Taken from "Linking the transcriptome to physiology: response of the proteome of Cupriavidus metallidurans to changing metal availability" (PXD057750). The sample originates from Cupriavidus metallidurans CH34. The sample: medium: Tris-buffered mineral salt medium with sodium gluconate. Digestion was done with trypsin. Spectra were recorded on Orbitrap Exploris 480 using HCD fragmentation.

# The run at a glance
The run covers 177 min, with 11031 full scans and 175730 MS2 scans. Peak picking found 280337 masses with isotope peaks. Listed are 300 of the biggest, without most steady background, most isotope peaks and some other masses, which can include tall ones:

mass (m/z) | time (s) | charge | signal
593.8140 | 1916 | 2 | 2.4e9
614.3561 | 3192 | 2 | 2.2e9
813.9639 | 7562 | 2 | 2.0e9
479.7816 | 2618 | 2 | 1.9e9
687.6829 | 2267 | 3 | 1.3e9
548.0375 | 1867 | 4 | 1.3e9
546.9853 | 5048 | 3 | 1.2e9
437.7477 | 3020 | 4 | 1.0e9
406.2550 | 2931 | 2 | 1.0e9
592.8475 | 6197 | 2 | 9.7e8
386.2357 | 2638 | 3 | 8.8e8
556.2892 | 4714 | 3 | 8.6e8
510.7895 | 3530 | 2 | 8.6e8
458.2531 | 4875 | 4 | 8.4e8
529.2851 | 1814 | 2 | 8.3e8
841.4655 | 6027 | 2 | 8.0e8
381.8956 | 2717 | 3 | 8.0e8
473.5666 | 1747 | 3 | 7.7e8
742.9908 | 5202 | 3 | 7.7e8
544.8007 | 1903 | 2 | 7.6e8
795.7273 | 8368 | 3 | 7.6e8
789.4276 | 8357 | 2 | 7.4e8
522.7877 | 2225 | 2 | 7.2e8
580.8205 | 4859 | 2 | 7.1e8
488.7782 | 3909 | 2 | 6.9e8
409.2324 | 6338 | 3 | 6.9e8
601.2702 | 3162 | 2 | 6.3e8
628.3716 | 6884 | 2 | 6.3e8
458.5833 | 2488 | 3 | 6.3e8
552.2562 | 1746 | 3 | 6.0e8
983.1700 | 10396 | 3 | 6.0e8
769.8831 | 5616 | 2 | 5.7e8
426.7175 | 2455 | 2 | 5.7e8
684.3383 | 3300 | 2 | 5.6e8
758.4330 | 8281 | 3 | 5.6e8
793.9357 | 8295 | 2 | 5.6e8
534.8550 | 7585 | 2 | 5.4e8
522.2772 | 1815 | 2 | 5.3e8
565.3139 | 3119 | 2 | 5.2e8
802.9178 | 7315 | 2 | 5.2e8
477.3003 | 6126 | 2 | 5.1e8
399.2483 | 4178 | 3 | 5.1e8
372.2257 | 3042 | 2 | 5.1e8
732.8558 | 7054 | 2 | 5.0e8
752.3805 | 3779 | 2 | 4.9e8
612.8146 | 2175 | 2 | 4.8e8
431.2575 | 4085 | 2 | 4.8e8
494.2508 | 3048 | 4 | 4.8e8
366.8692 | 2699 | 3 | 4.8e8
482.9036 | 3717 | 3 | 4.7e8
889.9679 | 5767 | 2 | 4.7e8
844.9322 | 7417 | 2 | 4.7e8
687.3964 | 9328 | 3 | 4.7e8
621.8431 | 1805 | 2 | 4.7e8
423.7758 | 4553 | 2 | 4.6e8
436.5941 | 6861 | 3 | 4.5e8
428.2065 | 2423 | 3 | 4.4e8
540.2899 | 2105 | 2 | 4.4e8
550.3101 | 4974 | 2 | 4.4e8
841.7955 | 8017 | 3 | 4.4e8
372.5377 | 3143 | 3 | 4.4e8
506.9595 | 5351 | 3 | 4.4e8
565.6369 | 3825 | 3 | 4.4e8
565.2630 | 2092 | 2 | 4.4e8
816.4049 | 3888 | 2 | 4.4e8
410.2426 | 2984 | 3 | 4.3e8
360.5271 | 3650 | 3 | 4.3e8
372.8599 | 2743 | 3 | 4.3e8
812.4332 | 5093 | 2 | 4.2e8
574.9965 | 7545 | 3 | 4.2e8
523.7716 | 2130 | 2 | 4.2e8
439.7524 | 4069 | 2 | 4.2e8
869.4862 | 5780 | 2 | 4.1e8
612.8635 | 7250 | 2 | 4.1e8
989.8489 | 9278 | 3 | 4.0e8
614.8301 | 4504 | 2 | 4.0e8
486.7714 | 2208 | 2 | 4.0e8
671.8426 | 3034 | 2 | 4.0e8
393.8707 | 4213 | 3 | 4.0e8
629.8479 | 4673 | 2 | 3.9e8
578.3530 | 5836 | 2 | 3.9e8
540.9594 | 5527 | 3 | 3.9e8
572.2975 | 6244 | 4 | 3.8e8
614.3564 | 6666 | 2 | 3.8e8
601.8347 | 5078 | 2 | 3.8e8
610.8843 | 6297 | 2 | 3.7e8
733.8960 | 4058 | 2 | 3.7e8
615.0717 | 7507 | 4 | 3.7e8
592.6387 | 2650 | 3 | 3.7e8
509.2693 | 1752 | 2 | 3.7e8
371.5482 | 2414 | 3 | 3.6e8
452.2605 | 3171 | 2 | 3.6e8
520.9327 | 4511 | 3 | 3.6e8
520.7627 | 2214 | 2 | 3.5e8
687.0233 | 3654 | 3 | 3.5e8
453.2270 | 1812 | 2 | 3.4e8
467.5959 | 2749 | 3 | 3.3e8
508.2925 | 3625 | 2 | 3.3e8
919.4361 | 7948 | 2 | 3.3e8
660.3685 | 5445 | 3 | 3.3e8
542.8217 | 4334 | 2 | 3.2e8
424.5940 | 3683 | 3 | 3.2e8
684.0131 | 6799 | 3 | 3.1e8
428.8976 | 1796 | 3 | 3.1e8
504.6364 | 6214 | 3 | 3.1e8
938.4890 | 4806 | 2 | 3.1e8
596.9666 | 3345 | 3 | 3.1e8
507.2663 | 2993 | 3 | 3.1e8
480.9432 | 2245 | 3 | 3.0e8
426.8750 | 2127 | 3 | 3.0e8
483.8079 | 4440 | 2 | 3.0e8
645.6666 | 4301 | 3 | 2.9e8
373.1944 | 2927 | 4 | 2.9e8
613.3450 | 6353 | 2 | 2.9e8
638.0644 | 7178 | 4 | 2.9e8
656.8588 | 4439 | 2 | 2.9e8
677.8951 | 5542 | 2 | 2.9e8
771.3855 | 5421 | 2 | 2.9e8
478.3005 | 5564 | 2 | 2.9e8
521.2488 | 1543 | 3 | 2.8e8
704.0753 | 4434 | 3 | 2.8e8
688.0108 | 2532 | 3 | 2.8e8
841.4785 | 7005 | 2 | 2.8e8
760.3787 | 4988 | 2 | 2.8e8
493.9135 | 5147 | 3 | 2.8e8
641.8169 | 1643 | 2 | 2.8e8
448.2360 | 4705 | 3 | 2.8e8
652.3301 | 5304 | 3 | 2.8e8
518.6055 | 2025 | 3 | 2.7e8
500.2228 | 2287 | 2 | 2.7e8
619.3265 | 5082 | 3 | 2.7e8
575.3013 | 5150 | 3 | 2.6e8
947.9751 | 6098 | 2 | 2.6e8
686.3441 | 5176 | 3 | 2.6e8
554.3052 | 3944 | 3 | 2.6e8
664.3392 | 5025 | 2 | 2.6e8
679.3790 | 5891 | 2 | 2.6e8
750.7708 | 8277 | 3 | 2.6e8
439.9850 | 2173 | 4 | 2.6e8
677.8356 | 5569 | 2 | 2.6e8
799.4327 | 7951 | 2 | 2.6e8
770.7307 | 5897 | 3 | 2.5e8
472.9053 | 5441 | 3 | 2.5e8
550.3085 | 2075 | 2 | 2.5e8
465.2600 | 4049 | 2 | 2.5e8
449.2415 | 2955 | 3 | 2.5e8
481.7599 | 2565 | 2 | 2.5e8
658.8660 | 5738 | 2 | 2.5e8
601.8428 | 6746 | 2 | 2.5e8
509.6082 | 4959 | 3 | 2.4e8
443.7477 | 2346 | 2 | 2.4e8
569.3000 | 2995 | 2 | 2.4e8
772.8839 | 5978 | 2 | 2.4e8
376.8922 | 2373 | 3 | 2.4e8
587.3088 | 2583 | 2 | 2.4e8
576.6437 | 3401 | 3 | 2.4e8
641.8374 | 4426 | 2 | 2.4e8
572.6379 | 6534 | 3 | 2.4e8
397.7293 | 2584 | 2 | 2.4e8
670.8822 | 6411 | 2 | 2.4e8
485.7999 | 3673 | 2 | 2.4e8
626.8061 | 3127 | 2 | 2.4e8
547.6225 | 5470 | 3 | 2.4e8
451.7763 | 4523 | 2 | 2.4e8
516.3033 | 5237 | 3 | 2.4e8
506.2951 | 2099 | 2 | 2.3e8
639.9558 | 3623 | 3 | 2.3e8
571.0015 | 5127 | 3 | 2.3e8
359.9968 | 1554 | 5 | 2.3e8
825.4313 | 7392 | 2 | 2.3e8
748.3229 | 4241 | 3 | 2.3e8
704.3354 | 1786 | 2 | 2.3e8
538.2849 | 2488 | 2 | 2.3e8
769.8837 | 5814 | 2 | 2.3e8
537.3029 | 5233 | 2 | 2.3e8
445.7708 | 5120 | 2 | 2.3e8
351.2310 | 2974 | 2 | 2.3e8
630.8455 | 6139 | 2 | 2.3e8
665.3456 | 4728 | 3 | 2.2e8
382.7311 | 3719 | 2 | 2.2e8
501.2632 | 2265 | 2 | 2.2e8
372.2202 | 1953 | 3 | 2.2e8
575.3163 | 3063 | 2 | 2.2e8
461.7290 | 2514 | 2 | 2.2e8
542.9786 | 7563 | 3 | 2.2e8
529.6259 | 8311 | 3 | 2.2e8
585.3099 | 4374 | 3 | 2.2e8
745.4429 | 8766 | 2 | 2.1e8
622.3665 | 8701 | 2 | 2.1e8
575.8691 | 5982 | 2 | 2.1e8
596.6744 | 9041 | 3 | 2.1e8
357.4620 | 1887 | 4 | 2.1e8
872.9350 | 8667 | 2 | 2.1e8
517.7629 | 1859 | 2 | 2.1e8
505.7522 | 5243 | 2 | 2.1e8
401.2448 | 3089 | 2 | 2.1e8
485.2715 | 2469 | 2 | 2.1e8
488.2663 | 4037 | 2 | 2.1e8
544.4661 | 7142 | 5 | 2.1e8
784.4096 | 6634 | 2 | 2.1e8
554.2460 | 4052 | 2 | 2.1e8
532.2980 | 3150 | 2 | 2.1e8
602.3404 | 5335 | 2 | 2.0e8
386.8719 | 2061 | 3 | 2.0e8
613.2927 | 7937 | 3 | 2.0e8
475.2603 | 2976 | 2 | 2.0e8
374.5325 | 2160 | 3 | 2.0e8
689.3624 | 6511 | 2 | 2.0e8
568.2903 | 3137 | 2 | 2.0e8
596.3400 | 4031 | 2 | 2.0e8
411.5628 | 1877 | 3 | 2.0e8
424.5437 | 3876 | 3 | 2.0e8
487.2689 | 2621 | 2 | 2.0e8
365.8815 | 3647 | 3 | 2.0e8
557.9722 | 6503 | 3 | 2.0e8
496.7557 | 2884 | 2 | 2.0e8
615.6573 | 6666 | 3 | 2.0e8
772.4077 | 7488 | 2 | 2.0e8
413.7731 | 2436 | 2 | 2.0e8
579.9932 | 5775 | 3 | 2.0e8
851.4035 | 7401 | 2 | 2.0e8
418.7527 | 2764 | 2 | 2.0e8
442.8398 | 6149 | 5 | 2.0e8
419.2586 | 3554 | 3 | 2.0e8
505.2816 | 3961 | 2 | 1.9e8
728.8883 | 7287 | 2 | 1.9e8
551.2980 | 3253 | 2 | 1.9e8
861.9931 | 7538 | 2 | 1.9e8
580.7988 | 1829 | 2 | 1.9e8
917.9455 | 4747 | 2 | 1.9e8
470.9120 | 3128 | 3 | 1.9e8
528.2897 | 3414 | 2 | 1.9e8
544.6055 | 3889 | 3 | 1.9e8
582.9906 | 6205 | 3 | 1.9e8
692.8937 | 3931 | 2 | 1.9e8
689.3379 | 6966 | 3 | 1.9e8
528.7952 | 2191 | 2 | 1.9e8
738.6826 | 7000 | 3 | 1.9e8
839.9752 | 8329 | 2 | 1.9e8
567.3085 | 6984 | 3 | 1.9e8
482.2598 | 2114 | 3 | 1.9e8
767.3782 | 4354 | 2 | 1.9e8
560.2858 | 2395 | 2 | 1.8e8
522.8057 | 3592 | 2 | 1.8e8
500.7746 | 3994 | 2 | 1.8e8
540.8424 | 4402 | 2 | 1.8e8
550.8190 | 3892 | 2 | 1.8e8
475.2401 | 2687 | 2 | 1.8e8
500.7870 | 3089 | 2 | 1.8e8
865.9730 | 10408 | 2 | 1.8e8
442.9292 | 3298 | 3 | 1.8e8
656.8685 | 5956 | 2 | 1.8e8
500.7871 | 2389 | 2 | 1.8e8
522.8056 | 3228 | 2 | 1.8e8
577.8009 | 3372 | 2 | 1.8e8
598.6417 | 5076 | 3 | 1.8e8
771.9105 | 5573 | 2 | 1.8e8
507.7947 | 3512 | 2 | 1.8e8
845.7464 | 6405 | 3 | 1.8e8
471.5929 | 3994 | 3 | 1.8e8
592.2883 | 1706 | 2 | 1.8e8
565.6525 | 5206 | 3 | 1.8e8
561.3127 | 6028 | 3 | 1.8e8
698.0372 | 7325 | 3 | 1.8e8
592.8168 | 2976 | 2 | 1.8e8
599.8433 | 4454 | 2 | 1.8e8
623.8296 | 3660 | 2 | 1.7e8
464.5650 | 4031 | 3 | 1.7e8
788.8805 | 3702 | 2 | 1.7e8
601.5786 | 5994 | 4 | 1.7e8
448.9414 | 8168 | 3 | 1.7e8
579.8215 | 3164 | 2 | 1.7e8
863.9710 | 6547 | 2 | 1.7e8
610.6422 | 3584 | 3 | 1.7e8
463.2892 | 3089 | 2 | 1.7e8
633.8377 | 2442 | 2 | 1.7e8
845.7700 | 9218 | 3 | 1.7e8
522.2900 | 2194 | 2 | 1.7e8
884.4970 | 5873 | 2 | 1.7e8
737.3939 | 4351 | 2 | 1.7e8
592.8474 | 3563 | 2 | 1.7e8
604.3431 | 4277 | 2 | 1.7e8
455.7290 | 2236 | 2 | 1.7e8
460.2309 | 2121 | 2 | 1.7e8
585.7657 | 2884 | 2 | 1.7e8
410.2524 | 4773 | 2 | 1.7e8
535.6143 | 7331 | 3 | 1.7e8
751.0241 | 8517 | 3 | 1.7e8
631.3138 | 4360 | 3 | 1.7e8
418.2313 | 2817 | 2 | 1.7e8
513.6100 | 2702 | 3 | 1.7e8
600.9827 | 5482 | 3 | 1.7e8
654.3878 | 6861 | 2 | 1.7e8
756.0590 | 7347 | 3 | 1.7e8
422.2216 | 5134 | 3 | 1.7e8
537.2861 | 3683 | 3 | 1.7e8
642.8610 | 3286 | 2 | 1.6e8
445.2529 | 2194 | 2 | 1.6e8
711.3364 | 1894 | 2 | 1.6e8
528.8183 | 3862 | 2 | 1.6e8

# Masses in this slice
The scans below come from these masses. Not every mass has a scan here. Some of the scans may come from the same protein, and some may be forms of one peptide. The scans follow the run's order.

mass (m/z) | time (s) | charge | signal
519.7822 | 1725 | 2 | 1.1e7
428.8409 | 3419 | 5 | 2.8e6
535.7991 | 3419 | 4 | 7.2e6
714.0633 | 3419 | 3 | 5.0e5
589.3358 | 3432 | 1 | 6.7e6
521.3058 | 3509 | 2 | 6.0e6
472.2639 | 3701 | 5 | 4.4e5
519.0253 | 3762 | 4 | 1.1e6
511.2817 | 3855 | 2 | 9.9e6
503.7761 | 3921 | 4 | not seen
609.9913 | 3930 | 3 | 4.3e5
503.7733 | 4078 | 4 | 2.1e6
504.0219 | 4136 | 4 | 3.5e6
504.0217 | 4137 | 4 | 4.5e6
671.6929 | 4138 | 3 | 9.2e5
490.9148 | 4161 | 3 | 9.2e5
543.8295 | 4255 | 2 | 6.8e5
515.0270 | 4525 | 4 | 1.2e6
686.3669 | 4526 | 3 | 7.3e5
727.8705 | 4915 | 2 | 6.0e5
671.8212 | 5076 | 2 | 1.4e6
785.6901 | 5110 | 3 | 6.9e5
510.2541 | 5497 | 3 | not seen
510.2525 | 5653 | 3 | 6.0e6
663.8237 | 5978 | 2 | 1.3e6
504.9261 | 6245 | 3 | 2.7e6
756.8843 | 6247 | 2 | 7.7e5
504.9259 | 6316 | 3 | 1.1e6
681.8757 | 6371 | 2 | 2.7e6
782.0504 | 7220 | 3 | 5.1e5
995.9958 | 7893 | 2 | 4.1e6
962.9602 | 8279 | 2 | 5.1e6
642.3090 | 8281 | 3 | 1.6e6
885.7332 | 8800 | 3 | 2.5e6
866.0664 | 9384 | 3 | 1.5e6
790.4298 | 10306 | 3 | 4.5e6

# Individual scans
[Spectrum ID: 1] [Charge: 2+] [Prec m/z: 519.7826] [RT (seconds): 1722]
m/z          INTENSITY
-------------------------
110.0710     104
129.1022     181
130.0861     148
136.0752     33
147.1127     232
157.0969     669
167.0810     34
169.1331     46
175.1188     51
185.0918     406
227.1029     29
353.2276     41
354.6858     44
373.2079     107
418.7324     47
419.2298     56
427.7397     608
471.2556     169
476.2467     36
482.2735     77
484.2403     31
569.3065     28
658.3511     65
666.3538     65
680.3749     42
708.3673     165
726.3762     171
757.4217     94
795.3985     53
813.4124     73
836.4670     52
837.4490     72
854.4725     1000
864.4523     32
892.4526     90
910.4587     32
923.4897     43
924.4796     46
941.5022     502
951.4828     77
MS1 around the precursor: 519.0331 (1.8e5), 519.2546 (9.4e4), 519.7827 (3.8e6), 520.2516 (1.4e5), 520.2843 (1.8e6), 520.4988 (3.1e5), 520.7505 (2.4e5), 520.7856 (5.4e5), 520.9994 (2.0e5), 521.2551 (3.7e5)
What each peak is: 129.1022: y1-18, 130.0861: y1-17, 147.1127: y1, 157.0969: a2, 167.0810: b2-18, 185.0918: b2, 227.1029: internal EP, 353.2276: internal PVR, 373.2079: y3, 418.7324: y7-18^2, 419.2298: y7-17^2, 427.7397: y7^2, 471.2556: y8^2, 482.2735: internal PVRE, 484.2403: y4-18, 658.3511: y5, 666.3538: b6, 708.3673: internal PVREPE, 757.4217: y6, 836.4670: y7-18, 837.4490: y7-17, 854.4725: y7, 864.4523: a8, 892.4526: b8, 923.4897: y8-18, 924.4796: y8-17, 941.5022: y8
Match: PSPVREPEK - very high

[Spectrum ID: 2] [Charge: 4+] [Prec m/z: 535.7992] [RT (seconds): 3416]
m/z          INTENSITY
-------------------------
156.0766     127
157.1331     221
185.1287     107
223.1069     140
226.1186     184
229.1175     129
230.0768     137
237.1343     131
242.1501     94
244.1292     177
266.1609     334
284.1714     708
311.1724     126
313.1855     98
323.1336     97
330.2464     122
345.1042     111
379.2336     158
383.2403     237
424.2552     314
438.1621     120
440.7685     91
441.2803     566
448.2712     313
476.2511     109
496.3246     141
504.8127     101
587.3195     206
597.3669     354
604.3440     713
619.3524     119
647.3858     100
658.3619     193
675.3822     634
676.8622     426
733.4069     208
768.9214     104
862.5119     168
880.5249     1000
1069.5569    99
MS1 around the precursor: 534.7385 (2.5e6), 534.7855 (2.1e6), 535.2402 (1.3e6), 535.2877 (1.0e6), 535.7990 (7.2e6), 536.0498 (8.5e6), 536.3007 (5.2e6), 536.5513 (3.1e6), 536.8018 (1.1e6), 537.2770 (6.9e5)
What each peak is: 157.1331: internal AL-28, 185.1287: internal AL, 229.1175: internal ID, 230.0768: internal DN, 237.1343: internal VH, 242.1501: internal LQ, 244.1292: internal DK, 266.1609: y2-18, 284.1714: y2, 313.1855: internal ALQ, 345.1042: internal DND, 383.2403: y3, 424.2552: b4-17, 440.7685: y8^2, 441.2803: b4, 476.2511: internal ALQY, 496.3246: y4, 504.8127: y9^2, 587.3195: b5-17, 597.3669: y5, 604.3440: b5, 619.3524: y11^2, 647.3858: a6, 658.3619: b6-17, 675.3822: b6, 676.8622: y12^2, 733.4069: y13^2, 768.9214: y14^2, 862.5119: y8-18, 880.5249: y8
Match: KALQYAIDNDKPSVTLVHK - very high

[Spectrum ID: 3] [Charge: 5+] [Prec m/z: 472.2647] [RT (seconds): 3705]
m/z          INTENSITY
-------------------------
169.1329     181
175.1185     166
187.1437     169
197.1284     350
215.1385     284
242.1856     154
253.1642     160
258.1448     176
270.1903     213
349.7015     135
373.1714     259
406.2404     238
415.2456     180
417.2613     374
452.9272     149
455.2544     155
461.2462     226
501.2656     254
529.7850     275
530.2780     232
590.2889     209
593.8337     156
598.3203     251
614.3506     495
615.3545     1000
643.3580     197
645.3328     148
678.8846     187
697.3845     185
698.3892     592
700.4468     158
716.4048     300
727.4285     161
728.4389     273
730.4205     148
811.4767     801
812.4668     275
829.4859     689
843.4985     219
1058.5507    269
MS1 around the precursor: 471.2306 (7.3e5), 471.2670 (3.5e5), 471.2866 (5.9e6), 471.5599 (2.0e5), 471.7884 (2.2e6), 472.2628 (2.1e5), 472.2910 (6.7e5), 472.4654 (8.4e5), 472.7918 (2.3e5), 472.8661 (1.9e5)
What each peak is: 175.1185: y1, 253.1642: b2-17, 258.1448: internal SGI, 270.1903: b2, 417.2613: b3, 452.9272: y12^3, 461.2462: y4, 501.2656: b9^2, 529.7850: b10^2, 590.2889: y5, 593.8337: y10^2, 598.3203: internal PVSK(cam)E, 643.3580: b5, 678.8846: y12^2, 1058.5507: b10
Match: IRFPETSGIGIKPVSK(cam)EGTQR - very low / IRFPETSGIGIK(cam)PVSKEGTQR - very low

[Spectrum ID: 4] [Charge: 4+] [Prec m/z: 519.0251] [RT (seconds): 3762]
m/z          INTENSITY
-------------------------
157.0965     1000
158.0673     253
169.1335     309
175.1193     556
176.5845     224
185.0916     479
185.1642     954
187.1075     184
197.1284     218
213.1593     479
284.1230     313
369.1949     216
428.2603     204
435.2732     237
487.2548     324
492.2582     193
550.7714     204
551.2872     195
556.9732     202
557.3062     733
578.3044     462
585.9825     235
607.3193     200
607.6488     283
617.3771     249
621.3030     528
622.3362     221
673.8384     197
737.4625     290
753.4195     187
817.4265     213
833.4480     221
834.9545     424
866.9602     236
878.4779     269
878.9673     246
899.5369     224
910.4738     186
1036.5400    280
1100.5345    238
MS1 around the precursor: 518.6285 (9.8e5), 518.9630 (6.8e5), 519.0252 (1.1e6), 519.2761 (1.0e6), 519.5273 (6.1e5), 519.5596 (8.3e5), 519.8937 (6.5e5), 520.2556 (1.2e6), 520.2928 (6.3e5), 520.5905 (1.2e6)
What each peak is: 157.0965: b2, 175.1193: y1, 435.2732: y3, 578.3044: y14^3, 607.3193: y15^3, 607.6488: y15^3 13C, 617.3771: y5-64, 833.4480: y7-64, 834.9545: y14-64^2, 866.9602: y14^2, 878.4779: y15-64^2, 910.4738: y15^2
Match: GVPSPVREPEKTDM(ox)VIFR - high

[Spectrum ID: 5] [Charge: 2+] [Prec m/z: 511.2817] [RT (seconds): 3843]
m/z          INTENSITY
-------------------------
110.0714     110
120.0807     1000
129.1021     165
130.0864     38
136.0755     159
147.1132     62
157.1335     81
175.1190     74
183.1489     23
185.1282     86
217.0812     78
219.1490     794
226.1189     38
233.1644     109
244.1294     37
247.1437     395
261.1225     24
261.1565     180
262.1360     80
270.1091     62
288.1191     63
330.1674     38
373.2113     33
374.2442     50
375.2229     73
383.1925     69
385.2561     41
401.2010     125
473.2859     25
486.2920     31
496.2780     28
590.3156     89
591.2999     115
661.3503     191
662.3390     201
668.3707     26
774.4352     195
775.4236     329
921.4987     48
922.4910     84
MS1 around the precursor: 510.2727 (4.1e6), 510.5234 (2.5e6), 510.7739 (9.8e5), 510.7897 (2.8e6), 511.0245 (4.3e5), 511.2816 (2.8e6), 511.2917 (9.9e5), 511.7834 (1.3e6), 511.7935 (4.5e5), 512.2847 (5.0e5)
What each peak is: -
Match: unidentified

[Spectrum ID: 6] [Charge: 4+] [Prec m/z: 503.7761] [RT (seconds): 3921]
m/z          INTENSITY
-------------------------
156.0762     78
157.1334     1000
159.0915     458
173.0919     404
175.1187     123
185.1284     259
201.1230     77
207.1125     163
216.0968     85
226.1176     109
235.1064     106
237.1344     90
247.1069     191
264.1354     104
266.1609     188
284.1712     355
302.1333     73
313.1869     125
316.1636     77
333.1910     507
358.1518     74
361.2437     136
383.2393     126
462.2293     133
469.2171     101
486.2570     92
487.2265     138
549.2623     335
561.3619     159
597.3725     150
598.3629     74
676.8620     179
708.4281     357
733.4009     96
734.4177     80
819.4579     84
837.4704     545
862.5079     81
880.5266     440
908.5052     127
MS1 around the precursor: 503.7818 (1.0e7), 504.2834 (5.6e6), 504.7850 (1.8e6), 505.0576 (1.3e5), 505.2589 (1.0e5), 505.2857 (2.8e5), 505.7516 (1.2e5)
Against scan 2, the neutral mass is about 128.09 Da lighter. Recurring here: scan 2's y2, y3, y5, y8, y12^2 and y13^2. Shifted by that mass: that scan's b4 to 313.1869 (b3 here).
What each peak is: 157.1334: a2, 185.1284: b2, 266.1609: y2-18, 284.1712: y2, 313.1869: b3, 383.2393: y3, 597.3725: y5, 676.8620: y12^2, 733.4009: y13^2, 862.5079: y8-18, 880.5266: y8
Match: ALQYAIDNDKPSVTLVHK - high

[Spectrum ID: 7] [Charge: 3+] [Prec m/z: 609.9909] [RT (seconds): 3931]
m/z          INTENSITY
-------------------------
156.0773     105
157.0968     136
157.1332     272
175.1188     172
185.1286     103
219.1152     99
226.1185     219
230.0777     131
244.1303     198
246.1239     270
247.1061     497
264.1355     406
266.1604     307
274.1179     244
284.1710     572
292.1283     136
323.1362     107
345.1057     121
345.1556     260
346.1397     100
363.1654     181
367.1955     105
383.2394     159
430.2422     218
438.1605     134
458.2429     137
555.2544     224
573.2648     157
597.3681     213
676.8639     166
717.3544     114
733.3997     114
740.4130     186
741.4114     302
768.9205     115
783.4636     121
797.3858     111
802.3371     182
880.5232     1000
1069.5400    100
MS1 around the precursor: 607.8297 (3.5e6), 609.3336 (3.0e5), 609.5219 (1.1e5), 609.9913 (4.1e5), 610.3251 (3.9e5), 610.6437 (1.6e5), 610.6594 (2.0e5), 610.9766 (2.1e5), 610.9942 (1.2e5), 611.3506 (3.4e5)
Relative to scan 6, the neutral mass is about 184.12 Da lighter. Recurring here: scan 6's y2, y3, y5, y8, y12^2 and y13^2.
What each peak is: 157.1332: internal AI-28, 185.1286: internal AI, 230.0777: internal DN, 244.1303: internal DK, 264.1355: a2, 266.1604: y2-18, 274.1179: b2-18, 284.1710: y2, 292.1283: b2, 345.1057: internal DND, 345.1556: b3-18, 346.1397: b3-17, 363.1654: b3, 383.2394: y3, 458.2429: b4-18, 573.2648: b5-18, 597.3681: y5, 676.8639: y12^2, 733.3997: y13^2, 768.9205: y14^2, 783.4636: y7, 802.3371: b7-18, 880.5232: y8
Match: QYAIDNDKPSVTLVHK - very high

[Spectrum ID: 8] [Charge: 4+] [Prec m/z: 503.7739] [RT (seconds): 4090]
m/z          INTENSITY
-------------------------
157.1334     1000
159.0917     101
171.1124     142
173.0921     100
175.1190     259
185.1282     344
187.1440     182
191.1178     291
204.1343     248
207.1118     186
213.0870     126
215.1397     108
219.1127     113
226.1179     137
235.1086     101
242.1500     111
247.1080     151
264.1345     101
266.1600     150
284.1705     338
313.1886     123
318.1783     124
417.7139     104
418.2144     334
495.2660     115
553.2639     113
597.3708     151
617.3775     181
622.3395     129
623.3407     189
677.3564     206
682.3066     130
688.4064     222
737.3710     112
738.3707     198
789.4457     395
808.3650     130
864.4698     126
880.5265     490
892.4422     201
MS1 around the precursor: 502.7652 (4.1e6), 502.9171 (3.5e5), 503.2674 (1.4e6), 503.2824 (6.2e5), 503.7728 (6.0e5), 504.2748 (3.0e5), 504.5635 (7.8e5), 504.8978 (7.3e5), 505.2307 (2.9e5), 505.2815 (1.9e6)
Same precursor as scan 6, but 3 min later. Recurring here: scan 6's b2, b3, y2, y5 and y8.
What each peak is: 157.1334: a2, 185.1282: b2, 266.1600: y2-18, 284.1705: y2, 313.1886: b3, 597.3708: y5, 880.5265: y8
Match: ALQYAIDNDKPSVTLVHK - high

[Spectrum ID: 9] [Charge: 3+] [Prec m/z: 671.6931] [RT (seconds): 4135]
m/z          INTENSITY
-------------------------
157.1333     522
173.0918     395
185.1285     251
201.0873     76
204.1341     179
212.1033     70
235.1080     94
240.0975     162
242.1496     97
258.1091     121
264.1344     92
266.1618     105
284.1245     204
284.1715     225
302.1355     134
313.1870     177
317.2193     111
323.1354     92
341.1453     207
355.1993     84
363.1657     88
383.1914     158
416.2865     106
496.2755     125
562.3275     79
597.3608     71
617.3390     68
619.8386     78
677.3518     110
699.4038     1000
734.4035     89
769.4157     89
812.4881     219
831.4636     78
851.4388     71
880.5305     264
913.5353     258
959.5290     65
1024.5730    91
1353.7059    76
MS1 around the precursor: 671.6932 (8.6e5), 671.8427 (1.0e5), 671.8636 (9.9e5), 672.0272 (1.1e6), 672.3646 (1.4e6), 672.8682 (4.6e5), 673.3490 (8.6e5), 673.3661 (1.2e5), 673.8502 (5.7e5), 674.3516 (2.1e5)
Relative to scan 6, this peptide measures about 0.98 Da heavier. Recurring here: that scan's b2, b3, y2 and y8. Shifted by that mass, divided by the ion's charge: that scan's y12^2 to 677.3518.
What each peak is: 157.1333: a2, 185.1285: b2, 266.1618: y2-18, 284.1715: y2, 313.1870: b3, 363.1657: internal QYA, 562.3275: y10^2, 597.3608: internal PSVTLV, 619.8386: y11^2, 677.3518: y12^2, 769.4157: y14^2, 880.5305: y8, 1353.7059: y12
Match: ALQYAIDN(deam)DKPSVTLVHK - very high

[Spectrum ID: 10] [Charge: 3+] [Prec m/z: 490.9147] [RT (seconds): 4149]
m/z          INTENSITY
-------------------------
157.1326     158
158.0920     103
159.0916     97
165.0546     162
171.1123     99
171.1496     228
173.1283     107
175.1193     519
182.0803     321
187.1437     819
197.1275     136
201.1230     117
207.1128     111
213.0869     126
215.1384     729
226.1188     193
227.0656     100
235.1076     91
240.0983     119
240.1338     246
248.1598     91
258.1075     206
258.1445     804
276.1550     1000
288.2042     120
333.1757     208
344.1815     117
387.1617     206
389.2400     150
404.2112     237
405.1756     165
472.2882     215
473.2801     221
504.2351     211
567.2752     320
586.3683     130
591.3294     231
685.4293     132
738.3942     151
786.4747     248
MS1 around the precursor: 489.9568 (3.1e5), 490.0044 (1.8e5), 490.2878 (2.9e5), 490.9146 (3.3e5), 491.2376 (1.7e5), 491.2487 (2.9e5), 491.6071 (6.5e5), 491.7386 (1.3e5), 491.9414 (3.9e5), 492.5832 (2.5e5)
What each peak is: 159.0916: immonium W, 240.0983: internal AGE-18, 258.1075: internal AGE, 258.1445: y2-18, 276.1550: y2, 333.1757: y3, 404.2112: y4, 567.2752: y5
Match: KISWM(ox)EIYAGEK - high

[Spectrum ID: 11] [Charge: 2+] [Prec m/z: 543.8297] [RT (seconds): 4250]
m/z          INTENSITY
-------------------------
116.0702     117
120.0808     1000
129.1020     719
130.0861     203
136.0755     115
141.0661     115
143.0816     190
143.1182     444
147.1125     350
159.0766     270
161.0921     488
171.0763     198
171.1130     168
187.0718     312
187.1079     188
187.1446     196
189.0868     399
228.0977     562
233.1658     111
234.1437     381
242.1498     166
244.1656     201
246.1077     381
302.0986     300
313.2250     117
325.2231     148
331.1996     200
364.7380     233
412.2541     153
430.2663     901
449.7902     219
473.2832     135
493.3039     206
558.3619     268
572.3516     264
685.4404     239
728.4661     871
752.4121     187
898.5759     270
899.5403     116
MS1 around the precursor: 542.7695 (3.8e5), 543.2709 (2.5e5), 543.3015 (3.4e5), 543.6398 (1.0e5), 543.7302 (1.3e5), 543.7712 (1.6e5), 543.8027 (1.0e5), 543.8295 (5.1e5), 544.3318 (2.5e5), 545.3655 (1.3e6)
What each peak is: 129.1020: y1-18, 130.0861: y1-17, 143.1182: internal GI-28, 147.1125: y1, 161.0921: a2, 171.0763: b2-18, 171.1130: internal GI, 187.1079: internal VS, 189.0868: b2, 228.0977: b3-18, 234.1437: y2, 246.1077: b3, 325.2231: internal KPV, 364.7380: y7^2, 412.2541: y4-18, 430.2663: y4, 449.7902: y9^2, 493.3039: y10^2, 558.3619: y5, 728.4661: y7, 898.5759: y9
Match: TSGIGIKPVSK - very high

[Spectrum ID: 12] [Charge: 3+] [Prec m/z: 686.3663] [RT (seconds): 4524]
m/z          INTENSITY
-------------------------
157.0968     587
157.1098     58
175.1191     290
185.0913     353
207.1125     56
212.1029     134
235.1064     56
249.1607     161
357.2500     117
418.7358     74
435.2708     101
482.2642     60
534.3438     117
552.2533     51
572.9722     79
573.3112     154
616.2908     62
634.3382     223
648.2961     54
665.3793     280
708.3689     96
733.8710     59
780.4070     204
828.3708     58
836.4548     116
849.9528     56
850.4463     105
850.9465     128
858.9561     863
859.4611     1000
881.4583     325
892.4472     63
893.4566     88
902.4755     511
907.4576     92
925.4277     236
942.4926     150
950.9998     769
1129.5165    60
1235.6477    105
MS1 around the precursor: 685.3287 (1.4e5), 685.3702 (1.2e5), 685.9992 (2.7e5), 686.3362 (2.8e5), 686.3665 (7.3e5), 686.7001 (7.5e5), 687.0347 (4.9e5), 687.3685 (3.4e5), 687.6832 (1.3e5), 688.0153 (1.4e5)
Compared with scan 4, this peptide measures about 15.99 Da lighter. Recurring here: scan 4's b2, y1 and y3. Shifted by that mass, divided by the ion's charge: scan 4's y14^2 to 858.9561, y15^2 to 902.4755.
What each peak is: 157.0968: b2, 157.1098: y1-18, 175.1191: y1, 185.0913: internal PS, 435.2708: y3, 534.3438: y4, 634.3382: y16^3, 665.3793: y5, 708.3689: internal PVREPE, 780.4070: y6, 849.9528: y14-18^2, 850.4463: y14-17^2, 850.9465: y14-17^2 13C, 858.9561: y14^2, 859.4611: y14^2 13C, 881.4583: y7, 902.4755: y15^2, 942.4926: y16-17^2, 950.9998: y16^2, 1235.6477: y10
Match: GVPSPVREPEKTDMVIFR - very high

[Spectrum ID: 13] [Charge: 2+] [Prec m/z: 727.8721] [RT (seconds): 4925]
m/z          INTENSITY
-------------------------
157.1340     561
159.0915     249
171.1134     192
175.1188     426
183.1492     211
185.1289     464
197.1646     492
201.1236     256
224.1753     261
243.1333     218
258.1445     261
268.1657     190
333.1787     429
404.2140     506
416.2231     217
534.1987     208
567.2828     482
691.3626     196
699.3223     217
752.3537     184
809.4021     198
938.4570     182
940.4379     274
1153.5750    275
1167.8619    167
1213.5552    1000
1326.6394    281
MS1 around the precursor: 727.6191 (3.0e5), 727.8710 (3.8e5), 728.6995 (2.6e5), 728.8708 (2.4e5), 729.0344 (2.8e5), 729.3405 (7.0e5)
Against scan 10, this peptide measures about 15.99 Da lighter. Shared peaks include that scan's y3, y4 and y5.
What each peak is: 159.0915: immonium W, 201.1236: internal IS, 224.1753: b2-18, 243.1333: internal EI, 258.1445: y2-18, 333.1787: y3, 404.2140: y4, 534.1987: internal SWME, 567.2828: y5, 809.4021: y7, 940.4379: y8, 1213.5552: y10, 1326.6394: y11
Match: KISWMEIYAGEK - very high

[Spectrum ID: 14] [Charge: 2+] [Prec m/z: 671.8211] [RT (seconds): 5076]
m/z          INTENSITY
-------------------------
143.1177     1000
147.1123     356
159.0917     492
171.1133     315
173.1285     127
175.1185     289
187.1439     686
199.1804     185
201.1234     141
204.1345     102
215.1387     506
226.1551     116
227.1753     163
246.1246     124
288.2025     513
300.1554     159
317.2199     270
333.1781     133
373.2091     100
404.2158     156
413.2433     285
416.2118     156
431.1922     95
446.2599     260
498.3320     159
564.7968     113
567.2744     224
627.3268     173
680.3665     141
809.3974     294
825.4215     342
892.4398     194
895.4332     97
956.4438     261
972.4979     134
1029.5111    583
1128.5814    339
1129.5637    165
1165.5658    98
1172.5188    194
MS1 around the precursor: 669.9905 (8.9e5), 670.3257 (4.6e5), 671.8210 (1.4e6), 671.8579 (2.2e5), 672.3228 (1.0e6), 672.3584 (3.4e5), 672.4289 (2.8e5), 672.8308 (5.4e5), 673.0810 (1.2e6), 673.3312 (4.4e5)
Relative to scan 10, the neutral mass is about 128.09 Da lighter. Shared peaks include scan 10's y3, y4 and y5.
What each peak is: 147.1123: y1, 159.0917: immonium W, 173.1285: a2, 201.1234: b2, 333.1781: y3, 404.2158: y4, 567.2744: y5, 680.3665: y6, 809.3974: y7, 892.4398: y8-64, 956.4438: y8
Match: ISWM(ox)EIYAGEK - very high

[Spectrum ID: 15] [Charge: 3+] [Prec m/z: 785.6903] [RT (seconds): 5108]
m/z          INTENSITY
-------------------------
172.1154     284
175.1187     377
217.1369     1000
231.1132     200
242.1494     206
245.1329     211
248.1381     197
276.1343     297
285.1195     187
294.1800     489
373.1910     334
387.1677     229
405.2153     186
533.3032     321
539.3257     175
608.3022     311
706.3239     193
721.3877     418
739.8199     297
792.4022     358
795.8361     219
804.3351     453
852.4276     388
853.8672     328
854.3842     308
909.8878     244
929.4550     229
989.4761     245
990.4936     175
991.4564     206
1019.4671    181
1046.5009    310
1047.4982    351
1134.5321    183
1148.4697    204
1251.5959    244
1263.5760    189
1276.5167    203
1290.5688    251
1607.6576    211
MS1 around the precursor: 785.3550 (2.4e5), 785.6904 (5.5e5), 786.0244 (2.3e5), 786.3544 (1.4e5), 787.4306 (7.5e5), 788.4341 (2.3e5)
What each peak is: 1047.4982: y19-18^2, 1134.5321: y10, 1263.5760: y11, 1607.6576: b14
Match: ENSEDIYAGIEWEAESEGAKK - low

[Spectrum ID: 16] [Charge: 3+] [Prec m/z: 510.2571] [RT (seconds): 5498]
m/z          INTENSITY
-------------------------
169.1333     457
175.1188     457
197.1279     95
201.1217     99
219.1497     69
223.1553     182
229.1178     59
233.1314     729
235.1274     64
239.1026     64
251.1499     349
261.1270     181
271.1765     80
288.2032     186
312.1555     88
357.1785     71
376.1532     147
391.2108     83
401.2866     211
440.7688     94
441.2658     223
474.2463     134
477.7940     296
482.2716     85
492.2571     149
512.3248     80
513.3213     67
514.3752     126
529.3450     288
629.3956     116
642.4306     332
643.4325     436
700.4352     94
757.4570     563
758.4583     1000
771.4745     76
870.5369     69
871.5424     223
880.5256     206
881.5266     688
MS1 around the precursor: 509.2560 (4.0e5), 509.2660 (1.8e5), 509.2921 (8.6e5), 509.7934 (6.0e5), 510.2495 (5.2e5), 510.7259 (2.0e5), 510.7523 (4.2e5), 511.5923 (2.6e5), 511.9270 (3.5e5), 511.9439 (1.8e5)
What each peak is: 175.1188: y1, 271.1765: y2-17, 288.2032: y2, 401.2866: y3, 514.3752: y4, 629.3956: y5, 700.4352: y6, 771.4745: y7
Match: HM(ox)GWTEAADLIIR - high
Another precursor seems to contribute: M(ox)LDIQLLR [z=2] - 261.1270: b2, 376.1532: b3, 529.3450: y4, 642.4306: y5, 757.4570: y6, 870.5369: y7

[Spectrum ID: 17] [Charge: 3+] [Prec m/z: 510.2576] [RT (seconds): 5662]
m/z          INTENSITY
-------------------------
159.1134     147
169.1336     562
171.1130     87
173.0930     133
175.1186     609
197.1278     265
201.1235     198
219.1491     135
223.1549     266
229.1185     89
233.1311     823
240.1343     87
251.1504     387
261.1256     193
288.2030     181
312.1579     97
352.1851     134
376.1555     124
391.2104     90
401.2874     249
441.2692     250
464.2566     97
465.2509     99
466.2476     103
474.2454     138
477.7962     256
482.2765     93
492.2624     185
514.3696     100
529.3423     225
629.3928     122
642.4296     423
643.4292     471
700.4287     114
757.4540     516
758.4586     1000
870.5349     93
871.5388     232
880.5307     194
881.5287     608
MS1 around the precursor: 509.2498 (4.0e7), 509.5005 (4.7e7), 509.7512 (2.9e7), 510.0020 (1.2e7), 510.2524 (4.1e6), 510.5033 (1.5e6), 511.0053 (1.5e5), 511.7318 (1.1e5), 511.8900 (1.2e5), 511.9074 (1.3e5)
Same precursor as scan 16, but 3 min later. Recurring here: that scan's y1, y2, y3, y4, y5 and y6.
What each peak is: 175.1186: y1, 288.2030: y2, 401.2874: y3, 514.3696: y4, 629.3928: y5, 700.4287: y6
Match: HM(ox)GWTEAADLIIR - high
Another precursor seems to contribute: M(ox)LDIQLLR [z=2] - 261.1256: b2, 376.1555: b3, 529.3423: y4, 642.4296: y5, 757.4540: y6, 870.5349: y7

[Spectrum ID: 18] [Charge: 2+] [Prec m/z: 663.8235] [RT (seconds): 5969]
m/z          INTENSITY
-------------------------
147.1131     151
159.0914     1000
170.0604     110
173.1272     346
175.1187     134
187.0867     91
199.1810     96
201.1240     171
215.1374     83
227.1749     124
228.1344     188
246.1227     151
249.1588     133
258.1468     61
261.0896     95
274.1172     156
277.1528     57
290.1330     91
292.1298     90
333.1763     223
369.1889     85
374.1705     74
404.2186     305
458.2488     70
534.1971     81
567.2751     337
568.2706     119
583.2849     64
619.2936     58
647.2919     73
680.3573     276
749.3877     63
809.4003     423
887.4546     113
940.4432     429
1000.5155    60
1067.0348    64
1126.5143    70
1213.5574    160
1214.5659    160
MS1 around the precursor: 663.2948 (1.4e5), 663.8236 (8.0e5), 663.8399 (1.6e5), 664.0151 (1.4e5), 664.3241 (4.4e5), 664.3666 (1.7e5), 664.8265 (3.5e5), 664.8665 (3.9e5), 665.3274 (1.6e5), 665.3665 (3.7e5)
Against scan 14, the neutral mass is about 16.00 Da lighter. Shared peaks include that scan's b2, y1, y3, y4, y5, y6 and y7. Shifted by that mass: that scan's y8 to 940.4432.
What each peak is: 147.1131: y1, 159.0914: immonium W, 173.1272: a2, 201.1240: b2, 246.1227: internal SW-28, 249.1588: internal IY-28, 258.1468: y2-18, 261.0896: internal ME, 274.1172: internal SW, 277.1528: internal IY, 292.1298: internal YAG, 333.1763: y3, 369.1889: b3-18, 404.2186: y4, 534.1971: internal SWME, 567.2751: y5, 619.2936: a5, 647.2919: b5, 680.3573: y6, 809.4003: y7, 940.4432: y8, 1126.5143: y9, 1213.5574: y10, 1214.5659: y10 13C
Match: ISWMEIYAGEK - very high

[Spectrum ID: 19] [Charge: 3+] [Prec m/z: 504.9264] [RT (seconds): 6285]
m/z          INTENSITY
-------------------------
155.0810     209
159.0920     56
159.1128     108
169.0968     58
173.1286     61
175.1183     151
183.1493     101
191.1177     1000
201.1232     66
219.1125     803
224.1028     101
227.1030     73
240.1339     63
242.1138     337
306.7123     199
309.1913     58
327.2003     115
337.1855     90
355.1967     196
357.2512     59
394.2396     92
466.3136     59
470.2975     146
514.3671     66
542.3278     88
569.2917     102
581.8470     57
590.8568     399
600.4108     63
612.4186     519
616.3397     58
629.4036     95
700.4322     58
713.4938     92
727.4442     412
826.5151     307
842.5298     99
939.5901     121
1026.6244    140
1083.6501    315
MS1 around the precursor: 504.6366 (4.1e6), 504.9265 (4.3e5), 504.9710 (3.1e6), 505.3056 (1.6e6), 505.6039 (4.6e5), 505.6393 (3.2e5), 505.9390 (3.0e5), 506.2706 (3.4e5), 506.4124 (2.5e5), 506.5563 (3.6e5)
Against scan 16, the neutral mass is about 15.99 Da lighter. The peaks in common include scan 16's y1, y4, y5 and y6.
What each peak is: 159.0920: immonium W, 175.1183: y1, 514.3671: y4, 629.4036: y5, 700.4322: y6
Match: HMGWTEAADLIIR - high

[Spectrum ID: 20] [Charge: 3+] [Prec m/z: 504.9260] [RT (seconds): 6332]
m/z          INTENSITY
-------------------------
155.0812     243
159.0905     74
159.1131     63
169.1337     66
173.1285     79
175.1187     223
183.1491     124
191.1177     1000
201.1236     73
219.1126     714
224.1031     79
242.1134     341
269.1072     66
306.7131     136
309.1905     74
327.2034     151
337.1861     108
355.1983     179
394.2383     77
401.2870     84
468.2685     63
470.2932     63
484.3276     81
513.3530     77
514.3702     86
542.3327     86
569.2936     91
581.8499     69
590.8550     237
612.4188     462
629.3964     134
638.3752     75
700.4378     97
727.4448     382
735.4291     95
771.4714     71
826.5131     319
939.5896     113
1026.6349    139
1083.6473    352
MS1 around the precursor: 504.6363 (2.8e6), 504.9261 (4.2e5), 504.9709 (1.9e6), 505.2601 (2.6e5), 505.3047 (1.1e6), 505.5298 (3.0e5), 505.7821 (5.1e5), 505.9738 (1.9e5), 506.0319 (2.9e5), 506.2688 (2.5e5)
The same precursor as scan 19. Shared peaks include that scan's y1, y4, y5 and y6.
What each peak is: 159.0905: immonium W, 175.1187: y1, 269.1072: b2, 401.2870: y3, 514.3702: y4, 629.3964: y5, 700.4378: y6, 771.4714: y7
Match: HMGWTEAADLIIR - high
Another precursor seems to contribute: AFLPGSLVDVRPIK [z=3] - 219.1126: b2, 513.3530: y4, 612.4188: y5, 727.4448: y6, 826.5131: y7, 1026.6349: y9, 1083.6473: y10

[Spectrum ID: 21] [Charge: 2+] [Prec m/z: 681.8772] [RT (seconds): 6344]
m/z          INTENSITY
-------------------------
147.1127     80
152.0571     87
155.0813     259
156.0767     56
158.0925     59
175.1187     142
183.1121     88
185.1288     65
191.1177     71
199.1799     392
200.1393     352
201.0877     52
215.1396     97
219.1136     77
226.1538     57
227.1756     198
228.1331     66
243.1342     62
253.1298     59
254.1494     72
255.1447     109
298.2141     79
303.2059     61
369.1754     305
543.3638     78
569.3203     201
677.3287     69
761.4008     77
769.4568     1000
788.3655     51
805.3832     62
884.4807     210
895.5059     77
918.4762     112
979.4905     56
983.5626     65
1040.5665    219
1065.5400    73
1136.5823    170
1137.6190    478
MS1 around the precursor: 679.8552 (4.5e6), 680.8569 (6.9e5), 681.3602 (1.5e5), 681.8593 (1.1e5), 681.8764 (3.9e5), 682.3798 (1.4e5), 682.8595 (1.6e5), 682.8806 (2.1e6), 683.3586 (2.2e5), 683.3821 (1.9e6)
What each peak is: 147.1127: y1, 199.1799: a2, 227.1756: b2, 298.2141: b3, 303.2059: y3, 677.3287: y6, 788.3655: y7-17, 805.3832: y7, 918.4762: y8, 1065.5400: y9, 1136.5823: y10
Match: LIAFLQNEMGVK - very high

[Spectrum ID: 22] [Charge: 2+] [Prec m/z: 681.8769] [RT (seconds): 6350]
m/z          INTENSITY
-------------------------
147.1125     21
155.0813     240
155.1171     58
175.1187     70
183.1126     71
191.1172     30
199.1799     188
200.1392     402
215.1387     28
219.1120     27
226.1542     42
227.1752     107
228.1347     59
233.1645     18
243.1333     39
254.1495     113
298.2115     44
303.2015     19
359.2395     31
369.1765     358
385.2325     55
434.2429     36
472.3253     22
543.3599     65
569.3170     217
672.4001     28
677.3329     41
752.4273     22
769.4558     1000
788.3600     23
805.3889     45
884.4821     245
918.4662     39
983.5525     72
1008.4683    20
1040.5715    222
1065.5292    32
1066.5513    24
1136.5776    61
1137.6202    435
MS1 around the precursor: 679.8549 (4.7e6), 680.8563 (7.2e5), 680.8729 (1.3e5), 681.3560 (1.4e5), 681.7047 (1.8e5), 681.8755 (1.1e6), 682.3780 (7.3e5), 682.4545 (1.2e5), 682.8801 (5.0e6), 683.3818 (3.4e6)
Same precursor as scan 21 and at about the same time. Recurring here: scan 21's b3, y1, y3, y6, y7, y8, y9 and y10.
What each peak is: 147.1125: y1, 199.1799: a2, 227.1752: b2, 298.2115: b3, 303.2015: y3, 434.2429: y4, 677.3329: y6, 788.3600: y7-17, 805.3889: y7, 918.4662: y8, 1065.5292: y9, 1136.5776: y10
Match: LIAFLQNEMGVK - high

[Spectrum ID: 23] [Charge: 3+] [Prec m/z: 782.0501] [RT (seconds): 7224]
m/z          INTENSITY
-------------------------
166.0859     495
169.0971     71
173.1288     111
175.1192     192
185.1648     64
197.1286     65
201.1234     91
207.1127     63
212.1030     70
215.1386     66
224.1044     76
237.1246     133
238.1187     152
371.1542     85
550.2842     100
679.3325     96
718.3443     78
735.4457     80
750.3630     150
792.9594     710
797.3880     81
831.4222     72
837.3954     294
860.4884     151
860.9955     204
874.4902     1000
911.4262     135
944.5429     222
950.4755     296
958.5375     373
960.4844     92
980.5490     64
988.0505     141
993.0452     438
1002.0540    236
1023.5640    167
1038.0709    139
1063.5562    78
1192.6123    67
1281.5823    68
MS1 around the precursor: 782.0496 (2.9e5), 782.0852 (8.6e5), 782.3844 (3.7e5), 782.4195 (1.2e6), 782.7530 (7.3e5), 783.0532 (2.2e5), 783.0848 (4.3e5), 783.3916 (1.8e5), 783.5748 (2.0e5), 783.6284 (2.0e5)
What each peak is: 175.1192: y1, 207.1127: a2, 371.1542: internal PGSE, 550.2842: y4, 679.3325: y5, 750.3630: y6, 797.3880: b7, 837.3954: y7, 911.4262: b8, 950.4755: y8, 1063.5562: y9, 1192.6123: y10, 1281.5823: b12
Match: YAGKDYVNPGSEILSAEMMLR - very high

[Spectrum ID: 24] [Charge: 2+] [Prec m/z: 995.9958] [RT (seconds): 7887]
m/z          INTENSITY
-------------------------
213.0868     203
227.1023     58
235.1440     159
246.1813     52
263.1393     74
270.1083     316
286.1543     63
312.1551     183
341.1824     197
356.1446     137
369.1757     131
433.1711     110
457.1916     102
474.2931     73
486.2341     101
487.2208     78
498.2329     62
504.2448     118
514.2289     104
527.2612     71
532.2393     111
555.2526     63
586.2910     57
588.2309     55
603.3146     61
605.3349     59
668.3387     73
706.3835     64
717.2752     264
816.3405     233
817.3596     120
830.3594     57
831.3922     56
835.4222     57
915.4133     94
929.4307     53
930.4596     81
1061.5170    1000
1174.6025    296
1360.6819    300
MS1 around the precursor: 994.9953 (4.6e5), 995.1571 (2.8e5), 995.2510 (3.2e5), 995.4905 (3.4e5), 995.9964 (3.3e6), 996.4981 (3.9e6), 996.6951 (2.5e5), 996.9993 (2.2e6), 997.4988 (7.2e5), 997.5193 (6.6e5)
What each peak is: 213.0868: internal PD, 227.1023: internal PE, 235.1440: a2, 246.1813: y2, 263.1393: b2, 270.1083: internal GPD, 286.1543: internal VW, 312.1551: internal PDV, 356.1446: internal PEE, 369.1757: internal GPDV, 433.1711: internal YGPD, 457.1916: internal PEET, 474.2931: y4, 498.2329: internal PDVW, 504.2448: a5, 514.2289: b5-18, 532.2393: b5, 588.2309: internal PEETM, 605.3349: y5, 706.3835: y6, 717.2752: internal PEETME, 835.4222: y7, 1061.5170: y9, 1174.6025: y10, 1360.6819: y11
Match: VYGPDVWLPEETMEVVK - very high

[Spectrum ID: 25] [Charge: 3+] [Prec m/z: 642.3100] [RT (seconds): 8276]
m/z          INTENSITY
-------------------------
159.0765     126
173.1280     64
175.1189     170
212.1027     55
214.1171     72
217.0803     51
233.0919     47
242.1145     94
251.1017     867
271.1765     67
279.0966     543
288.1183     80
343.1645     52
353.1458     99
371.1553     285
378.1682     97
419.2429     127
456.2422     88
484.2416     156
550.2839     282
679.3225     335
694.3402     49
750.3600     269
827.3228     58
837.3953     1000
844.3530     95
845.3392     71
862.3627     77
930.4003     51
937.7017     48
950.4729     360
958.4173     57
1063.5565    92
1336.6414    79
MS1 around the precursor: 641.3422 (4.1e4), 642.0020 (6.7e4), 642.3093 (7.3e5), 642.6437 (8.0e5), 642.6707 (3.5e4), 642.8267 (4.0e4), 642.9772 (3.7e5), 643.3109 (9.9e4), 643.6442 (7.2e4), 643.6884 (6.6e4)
Compared with scan 23, this peptide measures about 419.22 Da lighter. Recurring here: that scan's y1, y4, y5, y6, y7, y8 and y9. Moved by the same mass: that scan's b7 to 378.1682 (b3 here), b12 to 862.3627 (b8 here).
What each peak is: 159.0765: internal SA, 175.1189: y1, 212.1027: internal NP, 214.1171: internal VN, 217.0803: internal SE, 242.1145: internal PGS, 251.1017: a2, 271.1765: y2-17, 279.0966: b2, 288.1183: internal SAE, 371.1553: internal PGSE, 378.1682: b3, 419.2429: y3, 484.2416: internal PGSEI, 550.2839: y4, 679.3225: y5, 750.3600: y6, 837.3953: y7, 844.3530: b8-18, 845.3392: b8-17, 862.3627: b8, 950.4729: y8, 958.4173: b9-17, 1063.5565: y9, 1336.6414: y12
Match: DYVNPGSEILSAEMMLR - very high

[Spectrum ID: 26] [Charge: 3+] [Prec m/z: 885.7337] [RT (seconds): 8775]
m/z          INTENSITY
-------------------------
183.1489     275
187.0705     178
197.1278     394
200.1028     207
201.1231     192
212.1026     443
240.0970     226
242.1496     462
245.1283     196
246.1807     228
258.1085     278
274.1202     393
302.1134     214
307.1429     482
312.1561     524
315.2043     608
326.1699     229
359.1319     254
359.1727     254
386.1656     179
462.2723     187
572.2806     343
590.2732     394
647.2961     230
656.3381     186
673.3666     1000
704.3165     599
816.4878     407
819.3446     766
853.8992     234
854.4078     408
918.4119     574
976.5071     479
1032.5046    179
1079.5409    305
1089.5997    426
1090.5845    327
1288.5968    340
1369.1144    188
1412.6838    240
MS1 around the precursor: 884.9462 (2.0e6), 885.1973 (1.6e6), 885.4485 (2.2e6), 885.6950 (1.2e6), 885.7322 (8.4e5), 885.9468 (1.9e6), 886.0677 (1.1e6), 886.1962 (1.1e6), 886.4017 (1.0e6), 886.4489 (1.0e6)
What each peak is: 212.1026: internal GGP, 240.0970: internal GAE-18, 258.1085: internal GAE, 274.1202: a2, 302.1134: b2, 307.1429: y2, 359.1319: b3, 386.1656: internal QQE, 590.2732: y4, 647.2961: y5, 704.3165: y6, 819.3446: y7, 918.4119: y8, 1288.5968: y12
Match: DWGYELAQQEFGAELVDGGPWC(cam)K - high

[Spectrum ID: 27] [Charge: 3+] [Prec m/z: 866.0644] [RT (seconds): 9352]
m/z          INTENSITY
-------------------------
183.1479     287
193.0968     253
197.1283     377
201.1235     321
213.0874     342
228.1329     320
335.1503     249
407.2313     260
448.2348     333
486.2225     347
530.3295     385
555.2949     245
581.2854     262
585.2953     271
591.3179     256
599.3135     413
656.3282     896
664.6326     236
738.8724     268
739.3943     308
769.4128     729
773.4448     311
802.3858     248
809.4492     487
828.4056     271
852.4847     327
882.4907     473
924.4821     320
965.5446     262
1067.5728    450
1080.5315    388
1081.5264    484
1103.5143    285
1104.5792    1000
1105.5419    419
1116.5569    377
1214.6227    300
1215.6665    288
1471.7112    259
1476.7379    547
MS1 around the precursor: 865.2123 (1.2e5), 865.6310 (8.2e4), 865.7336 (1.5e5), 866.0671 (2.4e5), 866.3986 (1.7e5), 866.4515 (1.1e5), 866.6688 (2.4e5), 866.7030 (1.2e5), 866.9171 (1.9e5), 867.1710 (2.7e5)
What each peak is: -
Match: not identified

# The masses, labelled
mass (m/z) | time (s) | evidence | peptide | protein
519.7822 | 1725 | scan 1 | PSPVREPEK | icd
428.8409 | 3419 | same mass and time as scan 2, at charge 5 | KALQYAIDNDKPSVTLVHK | icd
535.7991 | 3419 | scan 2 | KALQYAIDNDKPSVTLVHK | icd
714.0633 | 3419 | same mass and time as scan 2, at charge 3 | KALQYAIDNDKPSVTLVHK | icd
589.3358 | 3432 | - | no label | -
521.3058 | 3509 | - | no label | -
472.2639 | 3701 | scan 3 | IRFPETSGIGIKPVSK(cam)EGTQR (only a guess) | icd, if the peptide is right
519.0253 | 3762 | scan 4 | GVPSPVREPEKTDM(ox)VIFR | icd
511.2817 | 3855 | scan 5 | no label | -
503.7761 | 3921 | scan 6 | ALQYAIDNDKPSVTLVHK | icd
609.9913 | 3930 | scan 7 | QYAIDNDKPSVTLVHK | icd
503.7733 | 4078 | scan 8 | ALQYAIDNDKPSVTLVHK | icd
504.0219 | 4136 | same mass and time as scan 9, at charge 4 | ALQYAIDN(deam)DKPSVTLVHK | icd
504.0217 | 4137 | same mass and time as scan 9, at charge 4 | ALQYAIDN(deam)DKPSVTLVHK | icd
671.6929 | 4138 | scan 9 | ALQYAIDN(deam)DKPSVTLVHK | icd
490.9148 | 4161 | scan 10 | KISWM(ox)EIYAGEK | icd
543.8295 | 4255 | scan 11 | TSGIGIKPVSK | icd
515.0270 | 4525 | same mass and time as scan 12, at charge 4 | GVPSPVREPEKTDMVIFR | icd
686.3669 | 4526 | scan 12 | GVPSPVREPEKTDMVIFR | icd
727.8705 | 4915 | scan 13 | KISWMEIYAGEK | icd
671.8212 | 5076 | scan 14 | ISWM(ox)EIYAGEK | icd
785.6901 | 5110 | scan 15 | ENSEDIYAGIEWEAESEGAKK (uncertain) | icd, if the peptide is right
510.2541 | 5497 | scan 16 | HM(ox)GWTEAADLIIR | icd
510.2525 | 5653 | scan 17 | HM(ox)GWTEAADLIIR | icd
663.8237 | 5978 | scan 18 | ISWMEIYAGEK | icd
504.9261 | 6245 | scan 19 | HMGWTEAADLIIR | icd
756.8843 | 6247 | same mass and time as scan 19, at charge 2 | HMGWTEAADLIIR | icd
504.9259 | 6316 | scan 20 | HMGWTEAADLIIR | icd
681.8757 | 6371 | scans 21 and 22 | LIAFLQNEMGVK | icd
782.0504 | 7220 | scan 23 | YAGKDYVNPGSEILSAEMMLR | icd
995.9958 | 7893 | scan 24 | VYGPDVWLPEETMEVVK | icd
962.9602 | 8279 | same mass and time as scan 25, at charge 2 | DYVNPGSEILSAEMMLR | icd
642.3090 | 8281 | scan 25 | DYVNPGSEILSAEMMLR | icd
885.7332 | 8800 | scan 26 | DWGYELAQQEFGAELVDGGPWC(cam)K | icd
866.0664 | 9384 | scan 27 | no label | -
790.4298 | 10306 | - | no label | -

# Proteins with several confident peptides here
- Scans 1, 2, 4, 6, 7, 8, 9, 10, 11, 12, 13, 14, 16, 17, 18, 19, 20, 21, 22, 23, 24, 25 and 26: 14 peptides of Isocitrate dehydrogenase [NADP] (icd, Q1LJA8). These scans cover residues 62-73, 77-93, 136-153, 175-186, 193-203, 212-230, 243-265 and 345-378 of its 416 residues. Scans 3 and 15 may belong here too.